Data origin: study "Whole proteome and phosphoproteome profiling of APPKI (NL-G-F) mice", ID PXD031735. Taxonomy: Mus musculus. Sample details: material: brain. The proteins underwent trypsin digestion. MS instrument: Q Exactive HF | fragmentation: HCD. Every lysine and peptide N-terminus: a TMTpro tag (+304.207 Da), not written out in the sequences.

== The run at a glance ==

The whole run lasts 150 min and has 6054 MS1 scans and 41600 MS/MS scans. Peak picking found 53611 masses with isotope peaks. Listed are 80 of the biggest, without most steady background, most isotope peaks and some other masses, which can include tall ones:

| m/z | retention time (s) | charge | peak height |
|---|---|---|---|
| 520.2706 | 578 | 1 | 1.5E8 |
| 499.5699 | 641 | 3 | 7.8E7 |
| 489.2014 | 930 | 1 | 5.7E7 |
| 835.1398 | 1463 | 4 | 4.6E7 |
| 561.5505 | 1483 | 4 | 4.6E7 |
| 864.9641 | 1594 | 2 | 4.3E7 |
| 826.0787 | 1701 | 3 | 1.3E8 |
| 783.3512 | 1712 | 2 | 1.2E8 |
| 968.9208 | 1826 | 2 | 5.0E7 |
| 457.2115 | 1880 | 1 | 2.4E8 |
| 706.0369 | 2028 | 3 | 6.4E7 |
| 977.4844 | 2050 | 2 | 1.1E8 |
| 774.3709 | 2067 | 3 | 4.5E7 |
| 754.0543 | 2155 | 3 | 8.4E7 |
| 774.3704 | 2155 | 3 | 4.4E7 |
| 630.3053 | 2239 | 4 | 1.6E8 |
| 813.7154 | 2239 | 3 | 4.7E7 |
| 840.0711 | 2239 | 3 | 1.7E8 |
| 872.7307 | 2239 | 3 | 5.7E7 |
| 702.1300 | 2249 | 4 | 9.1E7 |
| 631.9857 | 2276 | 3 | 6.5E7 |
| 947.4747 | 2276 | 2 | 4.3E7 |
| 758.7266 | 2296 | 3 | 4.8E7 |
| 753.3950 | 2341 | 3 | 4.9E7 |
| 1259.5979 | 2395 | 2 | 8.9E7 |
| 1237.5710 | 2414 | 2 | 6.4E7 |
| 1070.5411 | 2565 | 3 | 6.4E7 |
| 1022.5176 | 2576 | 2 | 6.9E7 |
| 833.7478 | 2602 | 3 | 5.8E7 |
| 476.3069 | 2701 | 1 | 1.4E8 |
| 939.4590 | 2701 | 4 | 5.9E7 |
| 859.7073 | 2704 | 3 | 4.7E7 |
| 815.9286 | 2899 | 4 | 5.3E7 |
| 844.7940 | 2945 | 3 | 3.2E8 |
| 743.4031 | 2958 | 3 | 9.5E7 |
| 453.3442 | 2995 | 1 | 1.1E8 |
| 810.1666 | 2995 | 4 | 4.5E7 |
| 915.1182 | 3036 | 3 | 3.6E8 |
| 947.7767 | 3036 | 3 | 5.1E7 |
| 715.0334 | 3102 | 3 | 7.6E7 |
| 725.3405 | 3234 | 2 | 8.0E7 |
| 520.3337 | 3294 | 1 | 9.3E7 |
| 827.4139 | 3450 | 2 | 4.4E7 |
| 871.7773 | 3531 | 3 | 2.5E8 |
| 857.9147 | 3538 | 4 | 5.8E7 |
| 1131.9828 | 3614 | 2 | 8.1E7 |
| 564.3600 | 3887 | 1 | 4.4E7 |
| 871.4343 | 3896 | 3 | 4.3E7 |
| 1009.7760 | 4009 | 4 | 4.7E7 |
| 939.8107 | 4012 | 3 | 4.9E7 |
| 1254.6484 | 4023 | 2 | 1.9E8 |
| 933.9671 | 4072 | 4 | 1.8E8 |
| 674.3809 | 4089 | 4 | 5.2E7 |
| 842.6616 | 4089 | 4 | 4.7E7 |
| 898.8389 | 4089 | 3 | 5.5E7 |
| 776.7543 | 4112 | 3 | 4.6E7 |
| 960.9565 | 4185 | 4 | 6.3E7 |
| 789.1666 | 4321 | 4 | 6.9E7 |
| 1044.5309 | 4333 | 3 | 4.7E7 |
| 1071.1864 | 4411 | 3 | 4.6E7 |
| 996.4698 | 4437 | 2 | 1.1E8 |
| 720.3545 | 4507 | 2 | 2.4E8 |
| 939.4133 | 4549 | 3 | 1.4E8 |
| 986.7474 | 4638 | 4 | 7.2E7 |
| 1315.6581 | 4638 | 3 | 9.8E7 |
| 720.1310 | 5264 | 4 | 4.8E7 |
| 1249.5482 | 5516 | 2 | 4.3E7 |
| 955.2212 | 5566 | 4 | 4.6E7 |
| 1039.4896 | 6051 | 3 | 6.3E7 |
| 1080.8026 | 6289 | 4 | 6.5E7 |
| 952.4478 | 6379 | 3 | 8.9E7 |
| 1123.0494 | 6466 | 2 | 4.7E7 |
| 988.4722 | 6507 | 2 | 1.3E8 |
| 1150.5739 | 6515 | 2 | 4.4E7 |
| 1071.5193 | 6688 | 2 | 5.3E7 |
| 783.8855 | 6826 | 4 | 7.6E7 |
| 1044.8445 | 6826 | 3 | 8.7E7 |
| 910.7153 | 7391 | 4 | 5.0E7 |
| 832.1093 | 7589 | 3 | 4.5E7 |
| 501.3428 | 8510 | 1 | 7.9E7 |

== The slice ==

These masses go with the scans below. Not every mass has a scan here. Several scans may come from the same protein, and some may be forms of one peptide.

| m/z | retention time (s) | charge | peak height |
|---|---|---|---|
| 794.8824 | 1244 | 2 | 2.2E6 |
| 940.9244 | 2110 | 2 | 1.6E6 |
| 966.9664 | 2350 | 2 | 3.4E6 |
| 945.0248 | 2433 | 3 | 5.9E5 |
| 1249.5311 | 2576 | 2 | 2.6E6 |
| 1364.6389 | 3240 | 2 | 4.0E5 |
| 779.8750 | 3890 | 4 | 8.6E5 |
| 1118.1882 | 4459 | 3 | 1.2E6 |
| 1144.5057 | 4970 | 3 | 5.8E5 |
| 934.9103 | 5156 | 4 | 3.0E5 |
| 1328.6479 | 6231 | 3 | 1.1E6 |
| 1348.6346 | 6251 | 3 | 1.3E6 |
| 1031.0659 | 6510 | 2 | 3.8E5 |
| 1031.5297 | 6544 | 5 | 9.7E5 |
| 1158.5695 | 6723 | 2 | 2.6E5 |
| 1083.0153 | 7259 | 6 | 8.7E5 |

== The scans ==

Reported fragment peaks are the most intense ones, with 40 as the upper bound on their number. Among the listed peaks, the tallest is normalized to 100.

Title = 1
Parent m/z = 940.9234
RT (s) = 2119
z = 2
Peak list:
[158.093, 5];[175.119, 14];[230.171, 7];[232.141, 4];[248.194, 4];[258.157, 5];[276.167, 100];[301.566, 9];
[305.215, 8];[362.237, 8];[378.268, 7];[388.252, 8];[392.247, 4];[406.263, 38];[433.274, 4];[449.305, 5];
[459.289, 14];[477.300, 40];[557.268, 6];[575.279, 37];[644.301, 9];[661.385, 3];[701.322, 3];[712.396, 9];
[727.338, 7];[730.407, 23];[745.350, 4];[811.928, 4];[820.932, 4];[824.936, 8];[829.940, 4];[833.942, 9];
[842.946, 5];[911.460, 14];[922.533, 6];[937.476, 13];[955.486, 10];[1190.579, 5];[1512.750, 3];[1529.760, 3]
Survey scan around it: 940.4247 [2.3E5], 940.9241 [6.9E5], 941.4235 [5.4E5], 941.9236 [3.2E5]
Annotated peaks: 276.17: y2, 477.30: b2, 406.26: b1, 575.28: y5, 730.41: b5-H3PO4, 459.29: b2-H2O, 175.12: y1, 955.49: y9-H3PO4, 644.30: y6-H3PO4, 305.22: whole tag, 378.27: a1, 557.27: y5-H2O, 449.31: a2, 158.09: y1-NH3, 258.16: y2-H2O, 745.35: y7-H3PO4, 661.39: b4
Sequences that fit: {"TAPSS[Phospho]PLTS[Phospho]PSDTR": "95%"}
Source protein: Testis-expressed protein 2 (Tex2, Q6ZPJ0)

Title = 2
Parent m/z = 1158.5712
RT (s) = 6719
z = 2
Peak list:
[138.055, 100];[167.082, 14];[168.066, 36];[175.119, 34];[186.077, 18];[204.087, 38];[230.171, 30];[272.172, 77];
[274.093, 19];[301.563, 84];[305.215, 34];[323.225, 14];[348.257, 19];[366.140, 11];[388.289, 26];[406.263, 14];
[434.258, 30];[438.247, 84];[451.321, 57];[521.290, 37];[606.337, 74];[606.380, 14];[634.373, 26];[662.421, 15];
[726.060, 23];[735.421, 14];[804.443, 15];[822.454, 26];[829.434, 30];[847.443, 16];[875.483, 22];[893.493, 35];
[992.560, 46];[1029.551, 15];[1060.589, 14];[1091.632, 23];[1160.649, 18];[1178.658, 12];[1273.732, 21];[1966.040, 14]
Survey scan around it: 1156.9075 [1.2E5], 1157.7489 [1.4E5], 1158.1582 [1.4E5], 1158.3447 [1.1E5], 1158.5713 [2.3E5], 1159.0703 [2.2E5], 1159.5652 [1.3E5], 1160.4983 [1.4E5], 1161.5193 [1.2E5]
Annotated peaks: 438.25: y4-H3PO4, 272.17: y2, 606.34: y6-H3PO4, 992.56: b7, 521.29: b2, 893.49: b6, 175.12: y1, 305.22: whole tag, 434.26: b1, 634.37: b3, 822.45: b5, 1091.63: b8, 875.48: b6-H2O, 1273.73: b10-H2O, 1160.65: b9-H2O, 804.44: b5-H2O, 735.42: b4, 606.38: a3, 406.26: a1, 1178.66: b9
Sequences that fit: {"ESITSAVVSLPGS[Phospho]PAPS[Phospho]PR": "80%", "ESITSAVVS[Phospho]LPGSPAPS[Phospho]PR": "15%"}
The doubt is over which residue is modified.
Source protein: Formin-2 (Fmn2, Q9JL04)

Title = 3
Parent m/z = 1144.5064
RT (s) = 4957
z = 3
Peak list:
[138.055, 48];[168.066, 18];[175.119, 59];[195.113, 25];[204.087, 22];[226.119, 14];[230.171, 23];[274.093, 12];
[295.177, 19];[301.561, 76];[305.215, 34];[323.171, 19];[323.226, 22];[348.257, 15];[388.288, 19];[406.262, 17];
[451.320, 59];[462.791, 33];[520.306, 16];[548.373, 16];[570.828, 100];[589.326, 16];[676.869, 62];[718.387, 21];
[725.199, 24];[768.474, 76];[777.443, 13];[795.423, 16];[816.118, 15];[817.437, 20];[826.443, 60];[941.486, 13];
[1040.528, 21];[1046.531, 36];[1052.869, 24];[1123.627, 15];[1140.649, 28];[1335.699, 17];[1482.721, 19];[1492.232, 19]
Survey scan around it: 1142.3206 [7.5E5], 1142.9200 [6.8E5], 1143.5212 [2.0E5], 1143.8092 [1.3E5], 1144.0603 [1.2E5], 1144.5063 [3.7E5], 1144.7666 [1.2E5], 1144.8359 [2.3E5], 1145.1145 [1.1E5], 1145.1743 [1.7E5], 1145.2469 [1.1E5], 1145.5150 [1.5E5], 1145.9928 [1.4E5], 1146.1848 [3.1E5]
Annotated peaks: 570.83: y10 2+, 768.47: y7, 676.87: y12 2+, 826.44: y15 2+, 175.12: y1, 305.22: whole tag, 462.79: y8 2+, 1140.65: y10, 718.39: y13-H2O 2+, 817.44: y15-H2O 2+, 1335.70: y12-NH3, 406.26: b1, 520.31: b2, 589.33: b3-H2O, 1123.63: y10-NH3, 777.44: b5, 941.49: y17 2+
Sequences that fit: {"TNSGIS[Phospho]S[Phospho]ASGGS[Phospho]TEPTTPDSERPAQALLR": "10%", "TNSGIS[Phospho]S[Phospho]ASGGSTEPTT[Phospho]PDSERPAQALLR": "10%", "TNSGIS[Phospho]SAS[Phospho]GGS[Phospho]TEPTTPDSERPAQALLR": "10%", "TNSGIS[Phospho]SASGGS[Phospho]TEPTT[Phospho]PDSERPAQALLR": "10%"}
The doubt is over which residue is modified.
Source protein: Ral GTPase-activating protein subunit beta (Ralgapb, Q8BQZ4), if the peptide is right

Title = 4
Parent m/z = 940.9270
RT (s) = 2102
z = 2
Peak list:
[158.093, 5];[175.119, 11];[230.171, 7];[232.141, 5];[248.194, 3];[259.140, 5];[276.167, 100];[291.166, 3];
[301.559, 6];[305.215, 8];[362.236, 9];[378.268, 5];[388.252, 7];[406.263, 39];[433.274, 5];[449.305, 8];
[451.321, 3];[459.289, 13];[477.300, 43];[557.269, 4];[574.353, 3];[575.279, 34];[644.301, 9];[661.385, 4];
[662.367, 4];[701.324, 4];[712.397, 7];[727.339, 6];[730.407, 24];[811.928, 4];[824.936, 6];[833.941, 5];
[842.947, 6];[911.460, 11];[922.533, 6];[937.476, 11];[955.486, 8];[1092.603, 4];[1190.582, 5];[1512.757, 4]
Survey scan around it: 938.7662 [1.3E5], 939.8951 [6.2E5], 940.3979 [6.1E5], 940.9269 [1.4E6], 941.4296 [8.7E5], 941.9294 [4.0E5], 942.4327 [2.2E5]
Same precursor as scan 1 and at about the same time. The peaks in common include that scan's b1, b2, b4, y1, y2 and y5.
Annotated peaks: 276.17: y2, 477.30: b2, 406.26: b1, 575.28: y5, 730.41: b5-H3PO4, 459.29: b2-H2O, 175.12: y1, 644.30: y6-H3PO4, 449.31: a2, 955.49: y9-H3PO4, 305.22: whole tag, 378.27: a1, 158.09: y1-NH3, 259.14: y2-NH3, 557.27: y5-H2O, 661.39: b4, 574.35: b3
Sequences that fit: {"TAPSS[Phospho]PLTS[Phospho]PSDTR": "95%"}
Source protein: Testis-expressed protein 2 (Tex2, Q6ZPJ0)

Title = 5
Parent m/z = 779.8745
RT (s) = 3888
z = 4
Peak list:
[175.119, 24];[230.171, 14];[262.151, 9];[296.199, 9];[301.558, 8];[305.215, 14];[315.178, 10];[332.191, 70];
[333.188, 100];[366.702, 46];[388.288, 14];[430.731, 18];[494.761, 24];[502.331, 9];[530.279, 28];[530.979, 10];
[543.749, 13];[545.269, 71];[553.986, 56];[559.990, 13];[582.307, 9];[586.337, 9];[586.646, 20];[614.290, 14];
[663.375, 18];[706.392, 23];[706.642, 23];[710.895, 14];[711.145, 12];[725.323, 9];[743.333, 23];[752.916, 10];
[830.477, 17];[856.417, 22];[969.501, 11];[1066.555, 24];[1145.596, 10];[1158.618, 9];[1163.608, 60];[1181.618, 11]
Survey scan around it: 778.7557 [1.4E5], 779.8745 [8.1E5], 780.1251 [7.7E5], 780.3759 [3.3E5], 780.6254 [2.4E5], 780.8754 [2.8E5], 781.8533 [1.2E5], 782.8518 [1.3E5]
Annotated peaks: 333.19: y3, 545.27: y5, 332.19: b3 2+, 1163.61: y11-H3PO4, 366.70: b4-H3PO4 2+, 530.28: b7-H3PO4 2+, 175.12: y1, 1066.56: y10-H3PO4, 494.76: b6-H3PO4 2+, 743.33: y7-H3PO4, 856.42: y8-H3PO4, 663.38: b3, 430.73: b5-H3PO4 2+, 614.29: y6-H3PO4, 305.22: whole tag, 543.75: b6 2+, 969.50: y9-H3PO4, 315.18: y3-H2O, 582.31: y11-H3PO4 2+, 262.15: y2, 1158.62: b8-H3PO4
Sequences that fit: {"RSDS[Phospho]QQAVKS[Phospho]PPLLES[Phospho]PDASR": "99%"}
Source protein: Sorting nexin-17 (Snx17, Q8BVL3)

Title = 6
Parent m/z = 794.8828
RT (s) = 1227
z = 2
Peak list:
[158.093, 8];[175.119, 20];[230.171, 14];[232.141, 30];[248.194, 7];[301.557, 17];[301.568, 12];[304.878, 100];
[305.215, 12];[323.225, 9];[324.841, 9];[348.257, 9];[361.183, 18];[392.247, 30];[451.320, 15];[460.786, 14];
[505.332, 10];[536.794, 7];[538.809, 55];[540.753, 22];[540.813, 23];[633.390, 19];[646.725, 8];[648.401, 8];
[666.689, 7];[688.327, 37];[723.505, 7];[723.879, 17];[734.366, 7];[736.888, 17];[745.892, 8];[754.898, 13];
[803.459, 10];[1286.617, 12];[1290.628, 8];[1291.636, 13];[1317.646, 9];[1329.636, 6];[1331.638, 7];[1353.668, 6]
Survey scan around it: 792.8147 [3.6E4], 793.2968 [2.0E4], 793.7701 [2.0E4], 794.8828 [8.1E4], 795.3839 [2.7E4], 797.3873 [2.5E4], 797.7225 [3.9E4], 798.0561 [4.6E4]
Annotated peaks: 688.33: y6, 232.14: y2, 392.25: b1, 175.12: y1, 633.39: b3, 361.18: y3, 305.22: whole tag, 803.46: b5-H3PO4, 505.33: b2, 745.89: precursor-H3PO4 2+, 158.09: y1-NH3
Sequences that fit: {"SIQTS[Phospho]PTEEGR": "90%", "SIQT[Phospho]SPTEEGR": "5%"}
The doubt is over which residue is modified.
Source protein: Formin-2 (Fmn2, Q9JL04)

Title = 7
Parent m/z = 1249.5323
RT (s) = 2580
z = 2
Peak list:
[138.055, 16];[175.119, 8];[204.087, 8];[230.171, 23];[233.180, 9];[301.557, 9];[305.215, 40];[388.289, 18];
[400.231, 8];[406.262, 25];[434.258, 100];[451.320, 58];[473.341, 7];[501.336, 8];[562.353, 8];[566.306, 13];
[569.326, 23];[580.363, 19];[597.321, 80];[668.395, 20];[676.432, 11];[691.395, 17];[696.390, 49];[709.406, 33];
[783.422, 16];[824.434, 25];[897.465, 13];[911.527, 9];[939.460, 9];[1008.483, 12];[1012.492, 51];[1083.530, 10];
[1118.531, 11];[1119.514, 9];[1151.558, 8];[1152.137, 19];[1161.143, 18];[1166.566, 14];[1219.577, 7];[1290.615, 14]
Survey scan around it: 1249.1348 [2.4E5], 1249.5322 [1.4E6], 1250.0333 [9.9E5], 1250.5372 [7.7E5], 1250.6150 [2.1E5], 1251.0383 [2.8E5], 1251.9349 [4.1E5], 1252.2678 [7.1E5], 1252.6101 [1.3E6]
Annotated peaks: 434.26: b1, 597.32: b2, 451.32: y1, 1012.49: b6, 696.39: b3, 305.22: whole tag, 709.41: y3, 406.26: a1, 824.43: y4, 569.33: a2, 668.40: a3, 580.36: y2, 691.40: y3-H2O, 783.42: b4, 1166.57: b8-H3PO4, 897.47: b5, 1008.48: y6-H3PO4, 1083.53: b7, 939.46: y5, 562.35: y2-H2O
Sequences that fit: {"EYVSNDAT[Phospho]QS[Phospho]DDEEK": "99%"}
Source protein: WD repeat-containing protein 44 (Wdr44, Q6NVE8)

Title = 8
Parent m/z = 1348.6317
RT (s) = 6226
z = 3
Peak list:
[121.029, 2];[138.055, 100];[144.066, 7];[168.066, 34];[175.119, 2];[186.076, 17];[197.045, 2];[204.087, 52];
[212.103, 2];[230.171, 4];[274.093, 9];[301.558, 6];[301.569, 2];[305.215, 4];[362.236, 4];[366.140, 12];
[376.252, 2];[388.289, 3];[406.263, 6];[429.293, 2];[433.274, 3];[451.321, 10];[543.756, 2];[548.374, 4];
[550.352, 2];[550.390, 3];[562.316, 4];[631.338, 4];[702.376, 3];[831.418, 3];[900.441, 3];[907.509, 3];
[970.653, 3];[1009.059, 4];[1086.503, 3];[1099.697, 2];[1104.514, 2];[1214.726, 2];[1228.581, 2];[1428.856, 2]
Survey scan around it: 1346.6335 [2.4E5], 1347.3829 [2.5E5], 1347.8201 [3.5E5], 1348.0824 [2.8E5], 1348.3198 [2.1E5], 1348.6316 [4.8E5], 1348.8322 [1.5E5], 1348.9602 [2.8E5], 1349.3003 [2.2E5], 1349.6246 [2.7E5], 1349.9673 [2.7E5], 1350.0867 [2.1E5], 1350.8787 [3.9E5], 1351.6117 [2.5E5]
Annotated peaks: 451.32: y1, 562.32: b3, 305.22: whole tag, 362.24: b1, 631.34: b4-H3PO4, 702.38: b5-H3PO4, 433.27: b2, 831.42: b6-H3PO4, 970.65: y3, 1214.73: y5, 1099.70: y4, 1104.51: b9-H3PO4, 1428.86: y7, 550.35: y4 2+
Sequences that fit: {"GAES[Phospho]AESADAAIM[Oxidation]NNDPNFT[Phospho]ETIDESKK": "45%", "GAES[Phospho]AES[Phospho]ADAAIM[Oxidation]NNDPNFTETIDESKK": "40%"}
The doubt is over which residue is modified.
Source protein: Contactin-associated protein-like 2 (Cntnap2, Q9CPW0)

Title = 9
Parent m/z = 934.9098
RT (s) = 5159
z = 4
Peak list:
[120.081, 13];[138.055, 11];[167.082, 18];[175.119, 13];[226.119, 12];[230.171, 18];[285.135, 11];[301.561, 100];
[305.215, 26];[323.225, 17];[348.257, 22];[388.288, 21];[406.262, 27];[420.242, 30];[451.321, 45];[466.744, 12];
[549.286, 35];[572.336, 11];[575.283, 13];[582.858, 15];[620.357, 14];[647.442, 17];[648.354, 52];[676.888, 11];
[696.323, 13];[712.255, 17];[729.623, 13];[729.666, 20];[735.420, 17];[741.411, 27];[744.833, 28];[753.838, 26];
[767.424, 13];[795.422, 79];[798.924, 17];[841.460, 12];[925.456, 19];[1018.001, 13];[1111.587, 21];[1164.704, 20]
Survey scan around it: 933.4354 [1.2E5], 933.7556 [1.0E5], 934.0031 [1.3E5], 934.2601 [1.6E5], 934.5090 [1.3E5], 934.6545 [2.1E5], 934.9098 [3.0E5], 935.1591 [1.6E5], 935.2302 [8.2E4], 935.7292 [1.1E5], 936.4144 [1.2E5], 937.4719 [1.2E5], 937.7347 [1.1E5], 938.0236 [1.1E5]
Annotated peaks: 795.42: b4, 648.35: b3, 451.32: y1, 549.29: b2, 420.24: b1, 744.83: b10-H2O 2+, 741.41: y10 2+, 305.22: whole tag, 753.84: b10 2+, 1164.70: y7, 647.44: y3, 798.92: y11 2+, 582.86: y7 2+, 620.36: a3, 696.32: b9 2+, 120.08: Imm-F, 767.42: a4, 466.74: b5 2+, 676.89: y9 2+, 285.14: FH internal
Sequences that fit: {"DEVFHTDQDDPS[Phospho]S[Phospho]SDDEGMPYTRPVK picked at isotope +1": "35%", "DEVFHTDQDDPS[Phospho]SS[Phospho]DDEGMPYTRPVK picked at isotope +1": "25%", "DEVFHTDQDDPSS[Phospho]S[Phospho]DDEGMPYTRPVK picked at isotope +1": "25%"}
The doubt is over which residue is modified.
Source protein: WD repeat-containing protein 44 (Wdr44, Q6NVE8)

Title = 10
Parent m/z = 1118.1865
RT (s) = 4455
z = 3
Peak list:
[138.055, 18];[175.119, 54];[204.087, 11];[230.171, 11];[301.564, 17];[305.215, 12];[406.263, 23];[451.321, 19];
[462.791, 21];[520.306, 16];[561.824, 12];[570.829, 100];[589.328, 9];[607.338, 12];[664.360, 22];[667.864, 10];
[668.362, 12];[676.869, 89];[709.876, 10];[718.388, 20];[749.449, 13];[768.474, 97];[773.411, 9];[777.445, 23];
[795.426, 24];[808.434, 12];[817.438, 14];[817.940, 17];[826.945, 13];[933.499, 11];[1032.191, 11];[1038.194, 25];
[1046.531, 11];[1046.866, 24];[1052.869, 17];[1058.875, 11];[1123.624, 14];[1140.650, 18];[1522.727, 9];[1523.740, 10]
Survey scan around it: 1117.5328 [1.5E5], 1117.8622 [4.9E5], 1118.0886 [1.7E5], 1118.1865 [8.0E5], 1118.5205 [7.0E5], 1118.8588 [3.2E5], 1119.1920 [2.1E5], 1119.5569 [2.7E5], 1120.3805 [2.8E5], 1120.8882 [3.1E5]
Annotated peaks: 570.83: y10 2+, 768.47: y7, 676.87: y12 2+, 175.12: y1, 777.45: b5, 406.26: b1, 664.36: b4, 462.79: y8 2+, 718.39: y13-H3PO4 2+, 1140.65: y10, 817.94: y15-H3PO4 2+ M+1, 520.31: b2, 817.44: y15-H3PO4 2+, 1123.62: y10-NH3, 749.45: a5, 668.36: y12-NH3 2+, 561.82: y10-H2O 2+, 305.22: whole tag, 607.34: b3, 933.50: b7-H3PO4, 667.86: y12-H2O 2+, 1523.74: b14-H3PO4 M+1, 1522.73: b14-H3PO4, 589.33: b3-H2O
Sequences that fit: {"TNSGIS[Phospho]SASGGSTEPTT[Phospho]PDSERPAQALLR picked at isotope +1": "35%", "TNSGISS[Phospho]ASGGSTEPTT[Phospho]PDSERPAQALLR picked at isotope +1": "30%", "TNSGISSAS[Phospho]GGSTEPTT[Phospho]PDSERPAQALLR picked at isotope +1": "10%", "TNSGISSASGGS[Phospho]TEPTT[Phospho]PDSERPAQALLR picked at isotope +1": "5%"}
The doubt is over which residue is modified.
Source protein: Ral GTPase-activating protein subunit beta (Ralgapb, Q8BQZ4)

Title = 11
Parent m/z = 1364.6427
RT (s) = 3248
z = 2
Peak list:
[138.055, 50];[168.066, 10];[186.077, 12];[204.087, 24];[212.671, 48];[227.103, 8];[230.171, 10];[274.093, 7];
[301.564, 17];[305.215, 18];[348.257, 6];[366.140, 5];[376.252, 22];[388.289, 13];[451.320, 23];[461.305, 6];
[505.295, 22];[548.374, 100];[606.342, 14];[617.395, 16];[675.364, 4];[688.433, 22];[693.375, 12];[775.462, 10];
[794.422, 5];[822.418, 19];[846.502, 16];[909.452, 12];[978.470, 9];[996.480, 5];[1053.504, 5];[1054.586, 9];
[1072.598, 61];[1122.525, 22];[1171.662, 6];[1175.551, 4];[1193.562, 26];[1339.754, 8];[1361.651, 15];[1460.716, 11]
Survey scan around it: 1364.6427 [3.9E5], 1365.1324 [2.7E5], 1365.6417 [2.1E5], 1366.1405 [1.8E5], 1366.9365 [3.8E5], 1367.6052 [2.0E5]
Annotated peaks: 548.37: y2, 1072.60: y8-H3PO4, 1193.56: b10-H3PO4, 451.32: y1, 1122.53: b9-H3PO4, 505.30: b2, 376.25: b1, 688.43: y4-H3PO4, 822.42: b5, 305.22: whole tag, 846.50: y6-H3PO4, 617.40: y3-H3PO4, 1361.65: b12-H3PO4, 606.34: b3, 909.45: b6, 693.38: b4, 1460.72: b13-H3PO4, 775.46: y5-H3PO4, 978.47: b7-H2O, 1339.75: y11-H3PO4, 227.10: PE internal, 1171.66: y9-H3PO4, 348.26: a1, 1053.50: b8, 996.48: b7, 794.42: a5, 675.36: b4-H2O
Sequences that fit: {"AETSESSGS[Phospho]APAVPEASAS[Phospho]PK": "99%"}
Source protein: Methyl-CpG-binding protein 2 (Mecp2, Q9Z2D6)

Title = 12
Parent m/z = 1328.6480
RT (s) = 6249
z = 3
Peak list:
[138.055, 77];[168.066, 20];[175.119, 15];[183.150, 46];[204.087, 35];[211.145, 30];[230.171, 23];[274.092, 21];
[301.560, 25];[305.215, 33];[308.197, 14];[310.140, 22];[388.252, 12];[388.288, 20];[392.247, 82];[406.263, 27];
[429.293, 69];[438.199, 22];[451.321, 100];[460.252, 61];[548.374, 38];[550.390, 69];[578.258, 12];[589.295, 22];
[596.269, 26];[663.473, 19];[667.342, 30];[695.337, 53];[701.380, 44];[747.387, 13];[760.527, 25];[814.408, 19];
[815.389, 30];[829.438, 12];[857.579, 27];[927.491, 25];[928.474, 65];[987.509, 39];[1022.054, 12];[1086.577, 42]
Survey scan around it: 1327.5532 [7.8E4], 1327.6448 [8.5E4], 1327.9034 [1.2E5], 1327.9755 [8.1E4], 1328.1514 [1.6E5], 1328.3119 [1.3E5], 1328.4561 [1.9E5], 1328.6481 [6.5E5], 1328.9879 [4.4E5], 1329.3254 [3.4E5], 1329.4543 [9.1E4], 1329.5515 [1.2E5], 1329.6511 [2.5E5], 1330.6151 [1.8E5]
Annotated peaks: none
Sequences that fit: unknown

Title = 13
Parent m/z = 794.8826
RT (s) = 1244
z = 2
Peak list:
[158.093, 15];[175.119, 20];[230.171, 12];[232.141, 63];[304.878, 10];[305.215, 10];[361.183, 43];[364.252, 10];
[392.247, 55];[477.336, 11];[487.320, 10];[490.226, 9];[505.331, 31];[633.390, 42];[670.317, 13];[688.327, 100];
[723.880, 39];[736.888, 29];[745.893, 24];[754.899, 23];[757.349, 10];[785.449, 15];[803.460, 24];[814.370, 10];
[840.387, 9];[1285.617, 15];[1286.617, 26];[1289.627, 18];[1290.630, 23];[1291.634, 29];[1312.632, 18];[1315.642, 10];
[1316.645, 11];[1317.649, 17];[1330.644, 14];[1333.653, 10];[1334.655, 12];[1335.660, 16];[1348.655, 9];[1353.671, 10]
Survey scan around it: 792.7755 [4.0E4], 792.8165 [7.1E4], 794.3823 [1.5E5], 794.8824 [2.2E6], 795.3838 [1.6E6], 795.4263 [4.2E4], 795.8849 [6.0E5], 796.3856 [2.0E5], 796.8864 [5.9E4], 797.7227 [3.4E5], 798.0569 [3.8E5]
The same precursor as scan 6 and at about the same time. Recurring here: that scan's b1, b2, b3, y1, y2, y3 and y6.
Annotated peaks: 688.33: y6, 232.14: y2, 392.25: b1, 361.18: y3, 633.39: b3, 505.33: b2, 803.46: b5-H3PO4, 745.89: precursor-H3PO4 2+, 175.12: y1, 158.09: y1-NH3, 670.32: y6-H2O, 477.34: a2, 487.32: b2-H2O, 364.25: a1, 757.35: y7-H3PO4, 305.22: whole tag, 490.23: y4
Sequences that fit: {"SIQTS[Phospho]PTEEGR": "98%"}
Source protein: Formin-2 (Fmn2, Q9JL04)

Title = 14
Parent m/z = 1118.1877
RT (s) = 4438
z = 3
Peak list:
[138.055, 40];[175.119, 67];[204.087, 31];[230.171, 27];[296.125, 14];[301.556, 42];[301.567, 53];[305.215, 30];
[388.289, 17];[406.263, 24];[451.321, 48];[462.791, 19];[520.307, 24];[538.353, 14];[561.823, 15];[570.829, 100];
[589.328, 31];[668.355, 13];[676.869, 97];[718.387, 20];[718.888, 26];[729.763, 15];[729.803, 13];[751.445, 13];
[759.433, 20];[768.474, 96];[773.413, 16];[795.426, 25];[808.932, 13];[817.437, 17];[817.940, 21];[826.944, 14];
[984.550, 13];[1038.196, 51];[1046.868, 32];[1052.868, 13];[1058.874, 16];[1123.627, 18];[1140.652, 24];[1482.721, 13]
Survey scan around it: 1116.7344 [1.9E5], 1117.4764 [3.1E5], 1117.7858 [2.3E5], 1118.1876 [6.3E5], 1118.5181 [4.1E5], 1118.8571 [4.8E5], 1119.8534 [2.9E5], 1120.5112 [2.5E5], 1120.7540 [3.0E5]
Annotated peaks: 570.83: y10 2+, 676.87: y12 2+, 768.47: y7, 175.12: y1, 589.33: b3-H3PO4, 305.22: whole tag, 718.89: y13-H3PO4 2+ M+1, 520.31: b2, 1140.65: y10, 406.26: b1, 817.94: y15-H3PO4 2+ M+1, 718.39: y13-H3PO4 2+, 759.43: b5-H3PO4, 462.79: y8 2+, 1123.63: y10-NH3, 817.44: y15-H3PO4 2+, 561.82: y10-H2O 2+, 668.36: y12-NH3 2+, 751.45: y7-NH3
Sequences that fit: {"TNS[Phospho]GISSASGGSTEPTT[Phospho]PDSERPAQALLR picked at isotope +1": "80%"}
Source protein: Ral GTPase-activating protein subunit beta (Ralgapb, Q8BQZ4), if the peptide is right

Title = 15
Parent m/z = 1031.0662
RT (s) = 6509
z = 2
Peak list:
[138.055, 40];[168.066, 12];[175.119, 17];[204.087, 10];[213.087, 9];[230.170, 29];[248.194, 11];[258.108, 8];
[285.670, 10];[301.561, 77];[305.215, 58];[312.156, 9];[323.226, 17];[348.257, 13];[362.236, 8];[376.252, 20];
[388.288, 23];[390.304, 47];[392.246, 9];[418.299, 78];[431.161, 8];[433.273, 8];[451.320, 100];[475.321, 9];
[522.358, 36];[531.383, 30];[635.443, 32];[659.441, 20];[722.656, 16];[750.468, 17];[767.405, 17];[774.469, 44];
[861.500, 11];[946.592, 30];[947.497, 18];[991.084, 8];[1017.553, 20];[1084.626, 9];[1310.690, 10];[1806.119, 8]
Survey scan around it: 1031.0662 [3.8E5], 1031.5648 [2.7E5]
Annotated peaks: 451.32: y1, 418.30: b1, 305.22: whole tag, 390.30: a1, 774.47: b4, 522.36: y2, 635.44: y3, 531.38: b2, 946.59: y6, 1017.55: b7-H3PO4, 659.44: b3, 750.47: y4, 861.50: b5, 312.16: PVD internal
Sequences that fit: {"LLQDSSS[Phospho]PVDLAK": "70%", "LLQDSS[Phospho]SPVDLAK": "25%"}
The doubt is over which residue is modified.
Source protein: Nuclear receptor coactivator 2 (Ncoa2, Q61026)

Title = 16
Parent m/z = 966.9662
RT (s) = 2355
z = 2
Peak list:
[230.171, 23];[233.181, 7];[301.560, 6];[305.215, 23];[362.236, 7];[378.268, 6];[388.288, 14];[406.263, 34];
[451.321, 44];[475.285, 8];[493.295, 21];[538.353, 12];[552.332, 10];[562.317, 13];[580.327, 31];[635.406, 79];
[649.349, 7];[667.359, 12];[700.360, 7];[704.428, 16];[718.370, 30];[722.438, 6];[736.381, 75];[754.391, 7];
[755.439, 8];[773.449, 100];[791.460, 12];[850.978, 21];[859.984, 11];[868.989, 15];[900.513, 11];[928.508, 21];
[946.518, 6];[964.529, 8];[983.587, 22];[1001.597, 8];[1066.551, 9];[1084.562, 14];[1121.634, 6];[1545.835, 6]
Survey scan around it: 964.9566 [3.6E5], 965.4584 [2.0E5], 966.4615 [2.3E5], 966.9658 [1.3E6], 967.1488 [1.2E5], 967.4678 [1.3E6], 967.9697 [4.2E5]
Annotated peaks: 635.41: y3, 736.38: b5-H3PO4, 451.32: y1, 406.26: b1, 580.33: b3, 305.22: whole tag, 493.30: b2, 704.43: y4-H3PO4, 562.32: b3-H2O, 538.35: y2, 667.36: b4, 791.46: y5-H3PO4, 552.33: a3, 475.29: b2-H2O, 1001.60: y7-H3PO4, 649.35: b4-H2O, 946.52: b7-H3PO4, 378.27: a1
Sequences that fit: {"TSSSS[Phospho]PLSS[Phospho]PSK": "55%", "TSSSS[Phospho]PLS[Phospho]SPSK": "40%"}
The doubt is over which residue is modified.
Source protein: Testis-expressed protein 2 (Tex2, Q6ZPJ0)

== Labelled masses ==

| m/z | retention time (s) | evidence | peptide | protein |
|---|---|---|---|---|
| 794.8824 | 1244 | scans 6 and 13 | SIQTS[Phospho]PTEEGR | Fmn2 |
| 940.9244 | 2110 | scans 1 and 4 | TAPSS[Phospho]PLTS[Phospho]PSDTR | Tex2 |
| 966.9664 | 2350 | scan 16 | TSSSS[Phospho]PLSS[Phospho]PSK (site uncertain) | Tex2 |
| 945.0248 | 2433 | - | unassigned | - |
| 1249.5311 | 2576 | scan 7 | EYVSNDAT[Phospho]QS[Phospho]DDEEK | Wdr44 |
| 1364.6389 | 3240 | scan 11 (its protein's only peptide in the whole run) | AETSESSGS[Phospho]APAVPEASAS[Phospho]PK | Mecp2 (rests on one peptide) |
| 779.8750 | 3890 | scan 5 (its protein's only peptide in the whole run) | RSDS[Phospho]QQAVKS[Phospho]PPLLES[Phospho]PDASR | Snx17 (rests on one peptide) |
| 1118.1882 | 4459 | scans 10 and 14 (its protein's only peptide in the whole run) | TNS[Phospho]GISSASGGSTEPTT[Phospho]PDSERPAQALLR picked at isotope +1 (uncertain) | Ralgapb, if the peptide is right (rests on one peptide) |
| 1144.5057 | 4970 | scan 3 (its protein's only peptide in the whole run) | TNSGIS[Phospho]S[Phospho]ASGGS[Phospho]TEPTTPDSERPAQALLR (only a guess) | Ralgapb, if the peptide is right (rests on one peptide) |
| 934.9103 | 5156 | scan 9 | DEVFHTDQDDPS[Phospho]S[Phospho]SDDEGMPYTRPVK picked at isotope +1 (site uncertain) | Wdr44 |
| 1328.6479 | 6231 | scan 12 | unassigned | - |
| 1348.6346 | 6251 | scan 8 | GAES[Phospho]AESADAAIM[Oxidation]NNDPNFT[Phospho]ETIDESKK (site uncertain) | Cntnap2 |
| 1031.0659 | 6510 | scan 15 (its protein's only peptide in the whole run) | LLQDSSS[Phospho]PVDLAK (site uncertain) | Ncoa2 (rests on one peptide) |
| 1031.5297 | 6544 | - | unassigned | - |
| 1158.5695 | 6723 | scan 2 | ESITSAVVSLPGS[Phospho]PAPS[Phospho]PR (site uncertain) | Fmn2 |
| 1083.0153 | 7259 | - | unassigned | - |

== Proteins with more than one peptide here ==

- Scans 1, 4 and 16: 2 peptides of Testis-expressed protein 2 (Tex2, Q6ZPJ0). These scans cover residues 157-168 and 261-274 of its 1128 residues.
- Scans 2, 6 and 13: 2 peptides of Formin-2 (Fmn2, Q9JL04). These scans cover residues 365-383 and 720-730 of its 1578 residues.
- Scans 7 and 9: 2 peptides of WD repeat-containing protein 44 (Wdr44, Q6NVE8). These scans cover residues 396-410 and 461-486 of its 915 residues.